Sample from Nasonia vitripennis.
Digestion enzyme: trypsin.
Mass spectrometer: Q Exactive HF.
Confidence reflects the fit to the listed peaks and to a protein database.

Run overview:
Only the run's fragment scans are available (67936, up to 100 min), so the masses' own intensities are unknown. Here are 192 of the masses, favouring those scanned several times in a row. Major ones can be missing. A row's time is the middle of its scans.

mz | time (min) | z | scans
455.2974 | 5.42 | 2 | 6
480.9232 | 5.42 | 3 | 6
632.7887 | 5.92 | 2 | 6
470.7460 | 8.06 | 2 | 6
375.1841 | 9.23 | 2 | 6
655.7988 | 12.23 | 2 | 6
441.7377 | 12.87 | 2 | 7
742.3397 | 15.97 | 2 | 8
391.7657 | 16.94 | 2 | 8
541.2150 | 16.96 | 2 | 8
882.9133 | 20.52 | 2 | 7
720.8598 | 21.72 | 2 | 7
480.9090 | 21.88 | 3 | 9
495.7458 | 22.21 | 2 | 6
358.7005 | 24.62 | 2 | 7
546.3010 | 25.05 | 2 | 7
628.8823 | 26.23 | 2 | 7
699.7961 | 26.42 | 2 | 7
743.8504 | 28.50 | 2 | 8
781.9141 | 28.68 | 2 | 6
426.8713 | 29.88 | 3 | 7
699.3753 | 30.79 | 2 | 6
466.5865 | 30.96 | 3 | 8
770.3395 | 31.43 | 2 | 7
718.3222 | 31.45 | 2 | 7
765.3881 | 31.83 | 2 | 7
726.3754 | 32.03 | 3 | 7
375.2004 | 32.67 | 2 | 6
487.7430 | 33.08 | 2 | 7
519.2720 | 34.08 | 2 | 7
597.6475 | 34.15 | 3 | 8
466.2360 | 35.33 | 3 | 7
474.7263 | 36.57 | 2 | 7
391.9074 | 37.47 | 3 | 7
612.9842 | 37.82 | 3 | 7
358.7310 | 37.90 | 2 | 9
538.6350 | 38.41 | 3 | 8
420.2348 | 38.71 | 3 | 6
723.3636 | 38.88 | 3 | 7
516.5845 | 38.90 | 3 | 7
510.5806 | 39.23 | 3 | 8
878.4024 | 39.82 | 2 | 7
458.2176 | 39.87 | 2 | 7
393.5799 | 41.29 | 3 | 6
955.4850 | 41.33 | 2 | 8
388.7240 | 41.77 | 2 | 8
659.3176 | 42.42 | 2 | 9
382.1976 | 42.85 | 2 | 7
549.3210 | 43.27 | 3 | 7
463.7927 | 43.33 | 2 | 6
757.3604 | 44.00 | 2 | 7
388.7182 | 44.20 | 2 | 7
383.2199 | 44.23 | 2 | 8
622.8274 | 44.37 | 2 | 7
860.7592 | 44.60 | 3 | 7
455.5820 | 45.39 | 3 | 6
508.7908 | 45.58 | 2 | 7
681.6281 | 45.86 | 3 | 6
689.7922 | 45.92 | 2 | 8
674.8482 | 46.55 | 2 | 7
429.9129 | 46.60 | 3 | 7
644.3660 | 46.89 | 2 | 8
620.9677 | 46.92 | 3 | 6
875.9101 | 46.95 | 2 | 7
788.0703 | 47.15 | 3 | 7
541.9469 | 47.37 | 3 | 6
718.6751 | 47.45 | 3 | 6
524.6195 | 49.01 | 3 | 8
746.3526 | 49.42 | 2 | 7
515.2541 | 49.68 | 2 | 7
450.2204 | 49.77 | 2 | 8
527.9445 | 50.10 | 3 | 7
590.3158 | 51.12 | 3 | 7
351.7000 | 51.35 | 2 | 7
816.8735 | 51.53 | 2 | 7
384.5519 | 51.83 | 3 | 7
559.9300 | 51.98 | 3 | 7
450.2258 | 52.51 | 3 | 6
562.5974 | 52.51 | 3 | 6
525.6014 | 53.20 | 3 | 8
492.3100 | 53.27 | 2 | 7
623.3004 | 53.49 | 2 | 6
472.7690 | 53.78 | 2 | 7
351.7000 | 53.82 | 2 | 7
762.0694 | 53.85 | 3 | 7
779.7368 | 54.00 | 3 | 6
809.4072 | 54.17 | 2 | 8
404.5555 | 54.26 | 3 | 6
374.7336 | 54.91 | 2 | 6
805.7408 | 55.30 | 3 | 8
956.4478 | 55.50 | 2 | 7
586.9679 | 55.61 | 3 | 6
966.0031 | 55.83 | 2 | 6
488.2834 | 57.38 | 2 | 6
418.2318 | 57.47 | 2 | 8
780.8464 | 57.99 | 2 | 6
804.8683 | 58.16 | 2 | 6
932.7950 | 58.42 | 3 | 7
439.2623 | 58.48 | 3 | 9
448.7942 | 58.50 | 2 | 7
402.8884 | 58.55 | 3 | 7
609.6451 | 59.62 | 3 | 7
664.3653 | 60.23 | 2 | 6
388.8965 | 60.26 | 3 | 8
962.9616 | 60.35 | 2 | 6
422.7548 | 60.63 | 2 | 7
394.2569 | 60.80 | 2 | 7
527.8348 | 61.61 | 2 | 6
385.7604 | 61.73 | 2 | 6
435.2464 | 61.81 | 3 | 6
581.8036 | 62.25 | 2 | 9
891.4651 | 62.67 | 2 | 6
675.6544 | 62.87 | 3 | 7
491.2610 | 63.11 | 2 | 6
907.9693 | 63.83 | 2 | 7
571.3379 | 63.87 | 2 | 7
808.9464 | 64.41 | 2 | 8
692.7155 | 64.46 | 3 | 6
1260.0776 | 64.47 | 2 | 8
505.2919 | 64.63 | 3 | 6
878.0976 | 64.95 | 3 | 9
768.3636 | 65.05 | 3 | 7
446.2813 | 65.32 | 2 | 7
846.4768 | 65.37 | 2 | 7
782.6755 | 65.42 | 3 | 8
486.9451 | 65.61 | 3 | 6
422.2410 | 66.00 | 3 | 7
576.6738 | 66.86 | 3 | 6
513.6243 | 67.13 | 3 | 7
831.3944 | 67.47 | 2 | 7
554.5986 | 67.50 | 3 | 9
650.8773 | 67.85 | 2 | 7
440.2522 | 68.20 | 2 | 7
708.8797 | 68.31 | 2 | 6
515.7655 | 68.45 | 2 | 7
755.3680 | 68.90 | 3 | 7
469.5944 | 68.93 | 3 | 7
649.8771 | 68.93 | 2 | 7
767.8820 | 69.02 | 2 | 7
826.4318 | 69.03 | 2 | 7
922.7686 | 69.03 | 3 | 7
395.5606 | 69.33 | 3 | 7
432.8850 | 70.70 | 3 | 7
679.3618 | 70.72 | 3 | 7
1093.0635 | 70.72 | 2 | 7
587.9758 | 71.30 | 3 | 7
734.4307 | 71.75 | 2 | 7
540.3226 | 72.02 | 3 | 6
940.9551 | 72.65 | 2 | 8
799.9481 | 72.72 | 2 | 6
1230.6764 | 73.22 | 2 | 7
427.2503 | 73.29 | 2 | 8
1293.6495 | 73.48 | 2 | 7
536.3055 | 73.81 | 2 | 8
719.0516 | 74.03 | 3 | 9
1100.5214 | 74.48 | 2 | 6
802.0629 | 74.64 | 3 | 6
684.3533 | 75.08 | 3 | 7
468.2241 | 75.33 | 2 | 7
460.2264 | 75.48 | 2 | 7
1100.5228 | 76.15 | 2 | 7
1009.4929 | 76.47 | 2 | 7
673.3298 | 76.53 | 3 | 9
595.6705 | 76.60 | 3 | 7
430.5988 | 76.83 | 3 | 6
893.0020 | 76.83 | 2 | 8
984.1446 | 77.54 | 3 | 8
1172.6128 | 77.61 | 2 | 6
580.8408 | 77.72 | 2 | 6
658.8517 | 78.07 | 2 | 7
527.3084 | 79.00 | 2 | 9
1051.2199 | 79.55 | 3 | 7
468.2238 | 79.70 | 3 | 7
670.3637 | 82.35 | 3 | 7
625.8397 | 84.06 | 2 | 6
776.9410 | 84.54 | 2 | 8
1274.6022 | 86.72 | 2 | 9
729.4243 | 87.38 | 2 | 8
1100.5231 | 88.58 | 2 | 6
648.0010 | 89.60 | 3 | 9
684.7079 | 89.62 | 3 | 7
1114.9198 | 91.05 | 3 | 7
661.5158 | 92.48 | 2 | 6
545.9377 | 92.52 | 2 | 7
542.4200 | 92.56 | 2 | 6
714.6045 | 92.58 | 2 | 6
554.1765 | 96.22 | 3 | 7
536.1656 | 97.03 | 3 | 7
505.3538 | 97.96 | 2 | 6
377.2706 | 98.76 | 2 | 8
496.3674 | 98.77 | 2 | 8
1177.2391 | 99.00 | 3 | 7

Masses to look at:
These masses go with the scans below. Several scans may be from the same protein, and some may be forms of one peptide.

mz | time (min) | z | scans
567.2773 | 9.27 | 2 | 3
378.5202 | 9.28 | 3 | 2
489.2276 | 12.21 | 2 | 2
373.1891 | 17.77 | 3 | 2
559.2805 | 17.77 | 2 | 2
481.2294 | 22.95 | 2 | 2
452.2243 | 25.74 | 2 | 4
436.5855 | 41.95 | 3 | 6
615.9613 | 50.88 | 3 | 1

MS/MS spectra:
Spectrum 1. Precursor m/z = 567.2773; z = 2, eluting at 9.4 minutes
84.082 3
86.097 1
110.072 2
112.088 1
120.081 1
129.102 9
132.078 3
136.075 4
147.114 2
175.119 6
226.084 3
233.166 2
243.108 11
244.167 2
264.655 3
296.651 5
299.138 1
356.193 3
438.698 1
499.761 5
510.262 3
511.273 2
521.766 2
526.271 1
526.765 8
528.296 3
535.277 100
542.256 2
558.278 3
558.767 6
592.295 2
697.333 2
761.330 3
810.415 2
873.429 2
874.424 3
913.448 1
Putative peptide: NQLADM[Oxidation]NRR (prob. 0.99)
Assignments: 86.097 = immonium L/I | 112.088 = immonium R-NH3 | 175.119 = y1 | 226.084 = b2-NH3 | 243.108 = b2 | 264.655 = y4-CH4SO(2+) | 296.651 = y4(2+) | 356.193 = b3 | 510.262 = y8(2+) | 528.296 = y4-CH4SO | 535.277 = prec-CH4SO(2+) | 542.256 = b5 | 558.278 = prec-H2O(2+) | 558.767 = prec-NH3(2+) | 592.295 = y4 | 761.330 = y6-NH3 | 873.429 = y7-H2O | 874.424 = y7-NH3

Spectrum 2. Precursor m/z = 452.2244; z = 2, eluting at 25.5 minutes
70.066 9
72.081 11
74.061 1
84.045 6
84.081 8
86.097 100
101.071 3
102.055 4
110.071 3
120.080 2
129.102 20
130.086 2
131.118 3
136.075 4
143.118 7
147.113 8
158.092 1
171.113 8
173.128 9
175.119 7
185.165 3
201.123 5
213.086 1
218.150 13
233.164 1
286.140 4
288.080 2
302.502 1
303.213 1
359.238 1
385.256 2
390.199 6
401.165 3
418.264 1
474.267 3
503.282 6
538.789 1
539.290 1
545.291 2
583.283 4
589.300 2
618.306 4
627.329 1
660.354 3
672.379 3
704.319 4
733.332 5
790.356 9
Putative peptide: LGDDLGDAK (prob. 0.99)
Assignments: 84.081 = immonium K-NH3 | 86.097 = immonium L/I | 129.102 = y1-H2O | 130.086 = y1-NH3 | 143.118 = a2 | 147.113 = y1 | 171.113 = b2 | 201.123 = y2-NH3 | 218.150 = y2 | 286.140 = b3 | 288.080 = int. GDD | 390.199 = y4 | 401.165 = b4 | 503.282 = y5 | 618.306 = y6 | 733.332 = y7 | 790.356 = y8

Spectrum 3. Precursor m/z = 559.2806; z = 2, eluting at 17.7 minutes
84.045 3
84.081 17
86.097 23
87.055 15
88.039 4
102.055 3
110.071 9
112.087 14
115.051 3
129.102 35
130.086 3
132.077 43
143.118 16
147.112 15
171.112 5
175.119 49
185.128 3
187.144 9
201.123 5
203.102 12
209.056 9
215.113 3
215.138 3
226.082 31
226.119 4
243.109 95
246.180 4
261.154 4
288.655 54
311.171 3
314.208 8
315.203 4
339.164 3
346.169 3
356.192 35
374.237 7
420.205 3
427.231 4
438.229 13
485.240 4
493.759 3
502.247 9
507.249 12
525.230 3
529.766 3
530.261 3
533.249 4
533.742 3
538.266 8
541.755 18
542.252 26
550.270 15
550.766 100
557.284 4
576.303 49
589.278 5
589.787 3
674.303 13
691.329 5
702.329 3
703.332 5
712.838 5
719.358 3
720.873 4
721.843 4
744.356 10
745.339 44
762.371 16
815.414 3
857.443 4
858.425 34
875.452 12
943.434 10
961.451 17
Relative to scan 1, the neutral mass is about 15.99 Da lighter. Shared peaks include scan 1's b2, b3, b5 and y1. Shifted by that mass, divided by the ion's charge: scan 1's y4 to 576.303, y4(2+) to 288.655.
Putative peptide: NQLADMNRR (prob. 0.99)
Assignments: 84.045 = immonium Q-NH3 | 86.097 = immonium L/I | 87.055 = a1 | 88.039 = immonium D | 112.087 = immonium R-NH3 | 175.119 = y1 | 185.128 = int. LA | 215.113 = a2 | 226.082 = b2-NH3 | 243.109 = b2 | 288.655 = y4(2+) | 339.164 = b3-NH3 | 346.169 = y5(2+) | 356.192 = b3 | 427.231 = b4 | 438.229 = y7(2+) | 525.230 = b5-NH3 | 542.252 = b5 | 550.270 = prec-H2O(2+) | 550.766 = prec-NH3(2+) | 576.303 = y4 | 674.303 = y5-NH3 | 691.329 = y5 | 744.356 = y6-H2O | 745.339 = y6-NH3 | 762.371 = y6 | 857.443 = y7-H2O | 858.425 = y7-NH3 | 875.452 = y7 | 943.434 = b8

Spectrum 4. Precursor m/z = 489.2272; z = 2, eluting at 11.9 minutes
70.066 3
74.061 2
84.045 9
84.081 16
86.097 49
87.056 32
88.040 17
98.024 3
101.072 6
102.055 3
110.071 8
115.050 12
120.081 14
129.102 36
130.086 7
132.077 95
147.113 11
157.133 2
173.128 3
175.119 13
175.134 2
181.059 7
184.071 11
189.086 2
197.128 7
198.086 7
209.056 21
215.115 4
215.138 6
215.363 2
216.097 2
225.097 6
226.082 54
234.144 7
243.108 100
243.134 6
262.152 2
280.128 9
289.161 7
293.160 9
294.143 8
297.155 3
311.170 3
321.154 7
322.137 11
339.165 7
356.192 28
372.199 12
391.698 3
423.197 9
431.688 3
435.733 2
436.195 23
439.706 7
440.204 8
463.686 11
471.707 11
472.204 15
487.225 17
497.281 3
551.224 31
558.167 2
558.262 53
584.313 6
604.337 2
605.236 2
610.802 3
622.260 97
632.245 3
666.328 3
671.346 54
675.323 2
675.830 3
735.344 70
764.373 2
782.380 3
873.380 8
Relative to scan 1, the neutral mass is about 156.10 Da lighter. The peaks in common include that scan's b2, b3 and y1. Moved by the same mass: scan 1's y4 to 436.195 (y3 here).
Putative peptide: NQLADM[Oxidation]NR (prob. 0.99)
Assignments: 84.045 = immonium Q-NH3 | 86.097 = immonium L/I | 87.056 = a1 | 88.040 = immonium D | 101.072 = immonium Q | 175.119 = y1 | 215.115 = a2 | 225.097 = b2-H2O | 226.082 = b2-NH3 | 243.108 = b2 | 289.161 = y2 | 339.165 = b3-NH3 | 356.192 = b3 | 372.199 = y3-CH4SO | 423.197 = y7-H2O(2+) | 436.195 = y3 | 487.225 = y4-CH4SO | 551.224 = y4 | 558.262 = y5-CH4SO | 605.236 = y5-NH3 | 622.260 = y5 | 671.346 = y6-CH4SO | 735.344 = y6

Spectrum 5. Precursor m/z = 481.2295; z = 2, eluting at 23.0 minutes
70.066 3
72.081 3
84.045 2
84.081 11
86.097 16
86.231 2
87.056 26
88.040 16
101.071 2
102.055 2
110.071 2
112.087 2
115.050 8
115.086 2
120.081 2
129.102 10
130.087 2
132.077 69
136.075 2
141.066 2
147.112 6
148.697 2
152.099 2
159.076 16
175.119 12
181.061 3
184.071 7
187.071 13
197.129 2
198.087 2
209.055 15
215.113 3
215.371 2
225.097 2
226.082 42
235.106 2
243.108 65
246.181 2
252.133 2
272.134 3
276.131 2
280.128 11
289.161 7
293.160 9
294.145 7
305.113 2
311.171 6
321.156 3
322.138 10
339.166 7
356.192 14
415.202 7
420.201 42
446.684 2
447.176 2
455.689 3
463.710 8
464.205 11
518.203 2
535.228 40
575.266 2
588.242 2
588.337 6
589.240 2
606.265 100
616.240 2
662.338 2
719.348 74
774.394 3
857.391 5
Relative to scan 4, the neutral mass is about 16.00 Da lighter. The peaks in common include scan 4's b2, b3, y1 and y2. Shifted by that mass: that scan's y3 to 420.201, y4 to 535.228, y5 to 606.265, y6 to 719.348.
Putative peptide: NQLADMNR (prob. 0.99)
Assignments: 84.045 = immonium Q-NH3 | 86.097 = immonium L/I | 87.056 = a1 | 88.040 = immonium D | 101.071 = immonium Q | 112.087 = immonium R-NH3 | 159.076 = int. AD-CO | 175.119 = y1 | 187.071 = int. AD | 215.113 = a2 | 225.097 = b2-H2O | 226.082 = b2-NH3 | 243.108 = b2 | 272.134 = y2-NH3 | 289.161 = y2 | 339.166 = b3-NH3 | 356.192 = b3 | 415.202 = y7-H2O(2+) | 420.201 = y3 | 518.203 = y4-NH3 | 535.228 = y4 | 589.240 = y5-NH3 | 606.265 = y5 | 719.348 = y6

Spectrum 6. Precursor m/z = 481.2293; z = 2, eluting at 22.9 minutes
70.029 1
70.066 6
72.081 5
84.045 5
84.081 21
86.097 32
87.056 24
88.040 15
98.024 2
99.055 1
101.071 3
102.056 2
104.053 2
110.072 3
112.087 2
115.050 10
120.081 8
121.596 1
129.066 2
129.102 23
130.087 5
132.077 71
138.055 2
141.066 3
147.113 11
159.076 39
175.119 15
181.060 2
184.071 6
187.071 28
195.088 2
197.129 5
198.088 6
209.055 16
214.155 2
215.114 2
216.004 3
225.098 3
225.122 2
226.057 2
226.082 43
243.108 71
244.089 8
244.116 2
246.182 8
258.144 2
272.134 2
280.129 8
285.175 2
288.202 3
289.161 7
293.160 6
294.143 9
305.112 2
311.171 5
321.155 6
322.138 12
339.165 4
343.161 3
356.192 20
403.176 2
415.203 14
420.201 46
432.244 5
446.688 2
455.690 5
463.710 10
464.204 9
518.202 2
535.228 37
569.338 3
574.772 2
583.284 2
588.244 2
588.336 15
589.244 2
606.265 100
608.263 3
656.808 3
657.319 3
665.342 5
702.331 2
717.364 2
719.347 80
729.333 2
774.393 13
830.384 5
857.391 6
Same precursor as scan 5 and at about the same time. Shared peaks include scan 5's b2, b3, y1, y2, y3, y4, y5 and y6.
Putative peptide: NQLADMNR (prob. 0.99)
Assignments: 84.045 = immonium Q-NH3 | 86.097 = immonium L/I | 87.056 = a1 | 88.040 = immonium D | 101.071 = immonium Q | 104.053 = immonium M | 112.087 = immonium R-NH3 | 159.076 = int. AD-CO | 175.119 = y1 | 187.071 = int. AD | 215.114 = a2 | 225.098 = b2-H2O | 226.082 = b2-NH3 | 243.108 = b2 | 272.134 = y2-NH3 | 289.161 = y2 | 339.165 = b3-NH3 | 356.192 = b3 | 403.176 = y3-NH3 | 415.203 = y7-H2O(2+) | 420.201 = y3 | 518.202 = y4-NH3 | 535.228 = y4 | 589.244 = y5-NH3 | 606.265 = y5 | 719.347 = y6 | 830.384 = y7-NH3

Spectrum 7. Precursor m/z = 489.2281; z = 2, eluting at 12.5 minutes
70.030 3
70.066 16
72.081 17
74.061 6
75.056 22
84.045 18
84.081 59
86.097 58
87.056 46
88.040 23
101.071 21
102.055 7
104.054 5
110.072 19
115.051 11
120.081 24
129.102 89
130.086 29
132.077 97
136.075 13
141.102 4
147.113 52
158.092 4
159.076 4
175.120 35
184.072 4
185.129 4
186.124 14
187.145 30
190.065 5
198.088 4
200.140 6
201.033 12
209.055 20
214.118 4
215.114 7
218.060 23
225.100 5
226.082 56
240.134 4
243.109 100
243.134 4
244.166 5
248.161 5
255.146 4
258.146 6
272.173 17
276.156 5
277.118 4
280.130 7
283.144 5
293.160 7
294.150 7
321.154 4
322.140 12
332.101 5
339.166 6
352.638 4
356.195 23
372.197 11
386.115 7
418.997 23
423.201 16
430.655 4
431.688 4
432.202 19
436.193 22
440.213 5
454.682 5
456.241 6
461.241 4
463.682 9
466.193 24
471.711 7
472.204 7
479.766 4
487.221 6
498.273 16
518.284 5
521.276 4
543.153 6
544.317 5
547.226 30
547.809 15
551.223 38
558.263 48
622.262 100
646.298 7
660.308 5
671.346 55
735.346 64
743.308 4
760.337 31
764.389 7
Same precursor as scan 4. Recurring here: scan 4's b2, b3, y1, y3, y4, y5 and y6.
Putative peptide: NQLADM[Oxidation]NR (prob. 0.99)
Assignments: 84.045 = immonium Q-NH3 | 86.097 = immonium L/I | 87.056 = a1 | 88.040 = immonium D | 101.071 = immonium Q | 104.054 = immonium M | 158.092 = y1-NH3 | 175.120 = y1 | 215.114 = a2 | 225.100 = b2-H2O | 226.082 = b2-NH3 | 243.109 = b2 | 339.166 = b3-NH3 | 356.195 = b3 | 372.197 = y3-CH4SO | 423.201 = y7-H2O(2+) | 432.202 = y7(2+) | 436.193 = y3 | 551.223 = y4 | 558.263 = y5-CH4SO | 622.262 = y5 | 671.346 = y6-CH4SO | 735.346 = y6

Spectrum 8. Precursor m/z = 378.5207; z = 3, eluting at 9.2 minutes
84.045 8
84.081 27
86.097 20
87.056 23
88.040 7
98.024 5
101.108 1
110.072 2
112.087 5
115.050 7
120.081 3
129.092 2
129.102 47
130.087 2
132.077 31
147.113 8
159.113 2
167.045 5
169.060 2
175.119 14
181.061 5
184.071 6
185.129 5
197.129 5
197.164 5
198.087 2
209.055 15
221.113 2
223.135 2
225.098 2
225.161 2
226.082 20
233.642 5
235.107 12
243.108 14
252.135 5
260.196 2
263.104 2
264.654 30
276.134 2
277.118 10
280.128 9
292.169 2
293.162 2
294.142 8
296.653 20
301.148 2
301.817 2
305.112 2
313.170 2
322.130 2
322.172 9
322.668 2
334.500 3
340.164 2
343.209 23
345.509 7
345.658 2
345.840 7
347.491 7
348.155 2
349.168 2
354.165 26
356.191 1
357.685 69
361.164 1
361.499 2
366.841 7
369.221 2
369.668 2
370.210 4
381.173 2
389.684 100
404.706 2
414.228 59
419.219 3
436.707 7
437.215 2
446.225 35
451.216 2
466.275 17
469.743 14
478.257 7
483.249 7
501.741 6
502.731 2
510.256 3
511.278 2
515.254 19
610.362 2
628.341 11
The same neutral mass as scan 1, in a different charge state and at about the same time. Shared peaks include scan 1's b2, b3, y1, y4(2+) and y8(2+).
Putative peptide: NQLADM[Oxidation]NRR (prob. 0.99)
Assignments: 84.045 = immonium Q-NH3 | 86.097 = immonium L/I | 87.056 = a1 | 88.040 = immonium D | 112.087 = immonium R-NH3 | 175.119 = y1 | 223.135 = y3(2+) | 225.098 = b2-H2O | 226.082 = b2-NH3 | 243.108 = b2 | 264.654 = y4-CH4SO(2+) | 296.653 = y4(2+) | 354.165 = y5(2+) | 356.191 = b3 | 357.685 = y6-CH4SO(2+) | 381.173 = y6-NH3(2+) | 389.684 = y6(2+) | 414.228 = y7-CH4SO(2+) | 446.225 = y7(2+) | 478.257 = y8-CH4SO(2+) | 501.741 = y8-NH3(2+) | 510.256 = y8(2+)

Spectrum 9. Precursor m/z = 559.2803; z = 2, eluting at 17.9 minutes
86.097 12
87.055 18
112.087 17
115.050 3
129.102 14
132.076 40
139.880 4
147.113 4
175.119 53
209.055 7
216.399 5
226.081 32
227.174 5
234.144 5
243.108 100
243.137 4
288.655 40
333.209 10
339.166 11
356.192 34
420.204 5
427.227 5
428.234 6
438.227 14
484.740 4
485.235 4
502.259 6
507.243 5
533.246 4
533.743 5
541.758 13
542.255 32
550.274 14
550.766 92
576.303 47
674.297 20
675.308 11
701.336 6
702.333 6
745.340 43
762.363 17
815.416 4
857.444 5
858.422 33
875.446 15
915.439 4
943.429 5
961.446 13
Same precursor as scan 3 and at about the same time. The peaks in common include that scan's b5, b8, y1, y4, y4(2+), y6, y7 and y7(2+).
Putative peptide: NQLADMNRR (prob. 0.99)
Assignments: 86.097 = immonium L/I | 87.055 = a1 | 112.087 = immonium R-NH3 | 175.119 = y1 | 226.081 = b2-NH3 | 243.108 = b2 | 288.655 = y4(2+) | 339.166 = b3-NH3 | 356.192 = b3 | 427.227 = b4 | 428.234 = y3-NH3 | 438.227 = y7(2+) | 502.259 = y8(2+) | 542.255 = b5 | 550.274 = prec-H2O(2+) | 550.766 = prec-NH3(2+) | 576.303 = y4 | 674.297 = y5-NH3 | 745.340 = y6-NH3 | 762.363 = y6 | 857.444 = y7-H2O | 858.422 = y7-NH3 | 875.446 = y7 | 915.439 = a8 | 943.429 = b8

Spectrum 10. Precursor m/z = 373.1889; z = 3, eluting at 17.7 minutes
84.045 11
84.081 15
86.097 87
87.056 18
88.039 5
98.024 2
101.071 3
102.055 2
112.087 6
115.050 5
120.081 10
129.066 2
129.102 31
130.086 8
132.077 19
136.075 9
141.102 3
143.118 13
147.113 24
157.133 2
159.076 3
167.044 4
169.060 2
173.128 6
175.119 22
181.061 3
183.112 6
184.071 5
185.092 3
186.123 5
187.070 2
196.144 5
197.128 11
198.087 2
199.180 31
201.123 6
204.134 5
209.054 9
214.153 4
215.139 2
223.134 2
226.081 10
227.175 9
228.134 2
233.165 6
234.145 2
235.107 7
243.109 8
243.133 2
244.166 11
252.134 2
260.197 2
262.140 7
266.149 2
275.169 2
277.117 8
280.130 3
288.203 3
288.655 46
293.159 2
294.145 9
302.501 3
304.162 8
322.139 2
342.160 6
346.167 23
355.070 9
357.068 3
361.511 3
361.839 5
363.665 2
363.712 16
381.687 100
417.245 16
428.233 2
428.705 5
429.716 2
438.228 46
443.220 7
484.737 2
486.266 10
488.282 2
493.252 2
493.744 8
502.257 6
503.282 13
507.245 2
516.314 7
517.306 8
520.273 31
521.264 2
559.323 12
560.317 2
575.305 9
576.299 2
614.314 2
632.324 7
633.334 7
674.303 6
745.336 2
The same neutral mass as scan 9, at another charge and at about the same time. Recurring here: scan 9's b2, y1, y4, y4(2+), y7(2+) and y8(2+).
Putative peptide: NQLADMNRR (prob. 0.99)
Assignments: 84.045 = immonium Q-NH3 | 86.097 = immonium L/I | 87.056 = a1 | 88.039 = immonium D | 101.071 = immonium Q | 112.087 = immonium R-NH3 | 159.076 = int. AD-CO | 175.119 = y1 | 187.070 = int. AD | 223.134 = y3(2+) | 226.081 = b2-NH3 | 243.109 = b2 | 288.655 = y4(2+) | 346.167 = y5(2+) | 381.687 = y6(2+) | 428.233 = y3-NH3 | 429.716 = y7-NH3(2+) | 438.228 = y7(2+) | 493.252 = y8-H2O(2+) | 493.744 = y8-NH3(2+) | 502.257 = y8(2+) | 576.299 = y4 | 674.303 = y5-NH3 | 745.336 = y6-NH3

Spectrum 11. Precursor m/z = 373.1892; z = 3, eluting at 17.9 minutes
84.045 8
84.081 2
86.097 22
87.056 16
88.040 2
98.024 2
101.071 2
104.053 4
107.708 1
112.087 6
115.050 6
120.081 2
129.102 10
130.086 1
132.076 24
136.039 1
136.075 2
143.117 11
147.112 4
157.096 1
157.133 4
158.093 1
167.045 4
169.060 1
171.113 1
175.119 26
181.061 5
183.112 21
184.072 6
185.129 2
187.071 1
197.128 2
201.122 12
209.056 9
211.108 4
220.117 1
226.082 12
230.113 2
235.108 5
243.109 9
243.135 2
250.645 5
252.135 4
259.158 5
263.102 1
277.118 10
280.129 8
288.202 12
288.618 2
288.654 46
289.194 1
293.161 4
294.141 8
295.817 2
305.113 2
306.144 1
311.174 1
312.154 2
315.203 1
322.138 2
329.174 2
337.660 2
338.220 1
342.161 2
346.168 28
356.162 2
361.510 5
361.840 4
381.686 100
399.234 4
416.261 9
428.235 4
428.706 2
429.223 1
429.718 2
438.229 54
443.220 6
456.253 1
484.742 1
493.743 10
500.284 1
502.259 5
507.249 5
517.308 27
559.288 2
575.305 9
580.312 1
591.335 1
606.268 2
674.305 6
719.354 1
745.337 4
The same neutral mass as scan 9, in a different charge state and at about the same time. The peaks in common include scan 9's b2, y1, y4(2+), y7(2+) and y8(2+).
Putative peptide: NQLADMNRR (prob. 0.99)
Assignments: 84.045 = immonium Q-NH3 | 86.097 = immonium L/I | 87.056 = a1 | 88.040 = immonium D | 101.071 = immonium Q | 104.053 = immonium M | 112.087 = immonium R-NH3 | 157.133 = int. LA-CO | 158.093 = y1-NH3 | 175.119 = y1 | 185.129 = int. LA | 187.071 = int. AD | 226.082 = b2-NH3 | 243.109 = b2 | 288.654 = y4(2+) | 346.168 = y5(2+) | 381.686 = y6(2+) | 428.235 = y3-NH3 | 429.223 = y7-H2O(2+) | 429.718 = y7-NH3(2+) | 438.229 = y7(2+) | 493.743 = y8-NH3(2+) | 502.259 = y8(2+) | 674.305 = y5-NH3 | 745.337 = y6-NH3

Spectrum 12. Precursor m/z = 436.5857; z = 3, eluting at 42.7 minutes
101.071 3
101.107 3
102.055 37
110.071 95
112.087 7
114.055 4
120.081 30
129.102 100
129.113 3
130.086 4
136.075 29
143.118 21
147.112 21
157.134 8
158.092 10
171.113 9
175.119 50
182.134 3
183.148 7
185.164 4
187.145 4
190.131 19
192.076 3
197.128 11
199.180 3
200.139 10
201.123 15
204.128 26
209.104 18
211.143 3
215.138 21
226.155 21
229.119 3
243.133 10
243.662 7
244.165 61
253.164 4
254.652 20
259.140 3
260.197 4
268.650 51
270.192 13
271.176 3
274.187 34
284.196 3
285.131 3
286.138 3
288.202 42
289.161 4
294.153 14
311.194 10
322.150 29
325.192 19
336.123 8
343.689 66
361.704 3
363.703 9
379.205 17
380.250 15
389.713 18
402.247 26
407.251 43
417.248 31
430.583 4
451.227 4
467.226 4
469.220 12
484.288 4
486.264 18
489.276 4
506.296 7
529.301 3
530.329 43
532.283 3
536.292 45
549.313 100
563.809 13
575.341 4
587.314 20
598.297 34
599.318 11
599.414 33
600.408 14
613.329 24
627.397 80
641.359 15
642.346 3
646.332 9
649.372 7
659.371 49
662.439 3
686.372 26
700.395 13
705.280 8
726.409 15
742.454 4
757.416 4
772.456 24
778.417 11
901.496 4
Putative peptide: RLHELELELR (prob. 0.99)
Assignments: 102.055 = immonium E | 110.071 = immonium H | 112.087 = immonium R-NH3 | 129.113 = a1 | 158.092 = y1-NH3 | 175.119 = y1 | 204.128 = b3(2+) | 253.164 = b2-NH3 | 268.650 = b4(2+) | 270.192 = b2 | 271.176 = y2-NH3 | 288.202 = y2 | 325.192 = b5(2+) | 389.713 = b6(2+) | 407.251 = b3 | 417.248 = y3 | 430.583 = prec-H2O(3+) | 530.329 = y4 | 536.292 = b4 | 641.359 = y5-H2O | 642.346 = y5-NH3 | 649.372 = b5 | 659.371 = y5 | 772.456 = y6 | 778.417 = b6 | 901.496 = y7

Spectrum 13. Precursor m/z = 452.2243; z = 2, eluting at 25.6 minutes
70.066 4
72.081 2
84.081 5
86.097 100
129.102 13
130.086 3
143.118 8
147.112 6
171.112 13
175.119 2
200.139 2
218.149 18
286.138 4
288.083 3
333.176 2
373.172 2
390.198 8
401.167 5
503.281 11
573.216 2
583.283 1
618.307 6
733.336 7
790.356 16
The same precursor as scan 2 and at about the same time. The peaks in common include scan 2's b4, y1, y2, y4, y5, y6, y7 and y8.
Putative peptide: LGDDLGDAK (prob. 0.99)
Assignments: 84.081 = immonium K-NH3 | 86.097 = immonium L/I | 129.102 = y1-H2O | 130.086 = y1-NH3 | 143.118 = a2 | 147.112 = y1 | 171.112 = b2 | 200.139 = y2-H2O | 218.149 = y2 | 286.138 = b3 | 288.083 = int. GDD | 333.176 = y3 | 373.172 = y4-NH3 | 390.198 = y4 | 401.167 = b4 | 503.281 = y5 | 618.307 = y6 | 733.336 = y7 | 790.356 = y8

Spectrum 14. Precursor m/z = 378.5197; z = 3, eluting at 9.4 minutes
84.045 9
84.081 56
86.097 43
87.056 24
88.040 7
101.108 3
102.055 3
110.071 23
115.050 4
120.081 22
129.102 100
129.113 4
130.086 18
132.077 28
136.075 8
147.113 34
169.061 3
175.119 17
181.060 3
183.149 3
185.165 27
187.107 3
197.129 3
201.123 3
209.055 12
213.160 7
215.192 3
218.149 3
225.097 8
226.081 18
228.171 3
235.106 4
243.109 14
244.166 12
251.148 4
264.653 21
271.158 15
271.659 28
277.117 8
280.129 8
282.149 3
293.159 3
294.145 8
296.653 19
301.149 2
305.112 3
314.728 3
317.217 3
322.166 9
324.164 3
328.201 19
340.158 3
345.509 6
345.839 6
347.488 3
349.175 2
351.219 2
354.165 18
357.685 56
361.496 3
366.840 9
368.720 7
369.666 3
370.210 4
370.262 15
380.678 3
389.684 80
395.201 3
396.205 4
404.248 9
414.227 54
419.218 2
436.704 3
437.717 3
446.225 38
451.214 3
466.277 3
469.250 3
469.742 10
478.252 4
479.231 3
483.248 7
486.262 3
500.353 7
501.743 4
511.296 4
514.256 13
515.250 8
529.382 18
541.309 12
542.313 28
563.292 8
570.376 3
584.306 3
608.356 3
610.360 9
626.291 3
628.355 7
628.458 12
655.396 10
Same neutral mass as scan 1, at another charge and at about the same time. Shared peaks include that scan's b2, y1 and y4(2+).
Putative peptide: NQLADM[Oxidation]NRR (prob. 0.98)
Assignments: 84.045 = immonium Q-NH3 | 86.097 = immonium L/I | 87.056 = a1 | 88.040 = immonium D | 129.113 = immonium R | 175.119 = y1 | 225.097 = b2-H2O | 226.081 = b2-NH3 | 243.109 = b2 | 264.653 = y4-CH4SO(2+) | 296.653 = y4(2+) | 322.166 = y5-CH4SO(2+) | 328.201 = a3 | 354.165 = y5(2+) | 357.685 = y6-CH4SO(2+) | 380.678 = y6-H2O(2+) | 389.684 = y6(2+) | 414.227 = y7-CH4SO(2+) | 437.717 = y7-NH3(2+) | 446.225 = y7(2+) | 501.743 = y8-NH3(2+)

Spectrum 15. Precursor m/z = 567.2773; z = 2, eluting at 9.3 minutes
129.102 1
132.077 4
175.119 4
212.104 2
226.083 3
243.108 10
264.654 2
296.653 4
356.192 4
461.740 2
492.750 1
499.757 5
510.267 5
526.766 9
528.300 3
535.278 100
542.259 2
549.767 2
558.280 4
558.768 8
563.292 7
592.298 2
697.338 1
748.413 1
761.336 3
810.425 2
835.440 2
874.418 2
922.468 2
The same precursor as scan 1 and at about the same time. Shared peaks include that scan's b2, b3, b5, y1, y4 and y4(2+).
Putative peptide: NQLADM[Oxidation]NRR (prob. 0.99)
Assignments: 175.119 = y1 | 226.083 = b2-NH3 | 243.108 = b2 | 264.654 = y4-CH4SO(2+) | 296.653 = y4(2+) | 356.192 = b3 | 528.300 = y4-CH4SO | 535.278 = prec-CH4SO(2+) | 542.259 = b5 | 558.768 = prec-NH3(2+) | 592.298 = y4 | 761.336 = y6-NH3 | 874.418 = y7-NH3

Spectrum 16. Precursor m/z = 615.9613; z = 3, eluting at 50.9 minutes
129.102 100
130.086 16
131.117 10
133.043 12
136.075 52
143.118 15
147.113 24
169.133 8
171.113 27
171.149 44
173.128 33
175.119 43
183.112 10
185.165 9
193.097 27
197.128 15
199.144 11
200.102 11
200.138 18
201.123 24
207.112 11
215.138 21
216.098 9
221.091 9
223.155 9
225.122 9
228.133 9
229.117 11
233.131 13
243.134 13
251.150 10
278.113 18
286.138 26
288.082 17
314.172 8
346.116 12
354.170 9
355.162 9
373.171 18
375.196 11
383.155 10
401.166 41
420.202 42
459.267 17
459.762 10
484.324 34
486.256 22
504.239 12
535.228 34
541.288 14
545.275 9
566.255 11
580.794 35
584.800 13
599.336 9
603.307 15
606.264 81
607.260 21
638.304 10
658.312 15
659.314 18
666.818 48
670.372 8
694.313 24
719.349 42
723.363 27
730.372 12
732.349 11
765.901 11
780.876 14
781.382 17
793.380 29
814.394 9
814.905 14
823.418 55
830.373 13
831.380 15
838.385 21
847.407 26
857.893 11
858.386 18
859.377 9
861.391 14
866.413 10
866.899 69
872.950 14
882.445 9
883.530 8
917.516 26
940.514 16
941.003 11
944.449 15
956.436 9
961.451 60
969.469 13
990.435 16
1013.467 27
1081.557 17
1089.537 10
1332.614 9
Relative to scan 5, this peptide measures about 884.42 Da heavier. Shared peaks include that scan's y1, y3, y4, y5 and y6.
Putative peptide: LGDDLGDAKNQLADMNR (prob. 0.99)
Assignments: 143.118 = a2 | 171.113 = b2 | 175.119 = y1 | 286.138 = b3 | 288.082 = int. GDD | 373.171 = a4 | 383.155 = b4-H2O | 401.166 = b4 | 420.202 = y3 | 535.228 = y4 | 545.275 = y9(2+) | 580.794 = y10(2+) | 606.264 = y5 | 638.304 = y11(2+) | 658.312 = y12-NH3(2+) | 666.818 = y12(2+) | 719.349 = y6 | 723.363 = y13(2+) | 780.876 = y14(2+) | 781.382 = y14(2+) iso1 | 830.373 = y7-NH3 | 838.385 = y15(2+) | 847.407 = y7 | 857.893 = y16-H2O(2+) | 858.386 = y16-NH3(2+) | 866.899 = y16(2+) | 961.451 = y8 | 1089.537 = y9

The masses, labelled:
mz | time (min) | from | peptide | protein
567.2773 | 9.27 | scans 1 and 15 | NQLADM[Oxidation]NRR | Paramyosin (A0A7M7H8N9)
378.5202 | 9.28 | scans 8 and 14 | NQLADM[Oxidation]NRR | Paramyosin (A0A7M7H8N9)
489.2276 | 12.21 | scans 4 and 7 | NQLADM[Oxidation]NR | Paramyosin (A0A7M7H8N9)
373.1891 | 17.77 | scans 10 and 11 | NQLADMNRR | Paramyosin (A0A7M7H8N9)
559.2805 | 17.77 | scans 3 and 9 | NQLADMNRR | Paramyosin (A0A7M7H8N9)
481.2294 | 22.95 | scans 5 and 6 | NQLADMNR | Paramyosin (A0A7M7H8N9)
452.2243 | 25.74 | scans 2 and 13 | LGDDLGDAK | Paramyosin (A0A7M7H8N9)
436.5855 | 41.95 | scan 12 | RLHELELELR | Paramyosin (A0A7M7H8N9)
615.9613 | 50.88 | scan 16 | LGDDLGDAKNQLADMNR | Paramyosin (A0A7M7H8N9)

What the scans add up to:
- Scans 1, 2, 3, 4, 5, 6, 7, 8, 9, 10, 11, 12, 13, 14, 15 and 16: 5 peptides of Paramyosin (100114679, A0A7M7H8N9). These scans cover residues 433-459 of its 877 residues.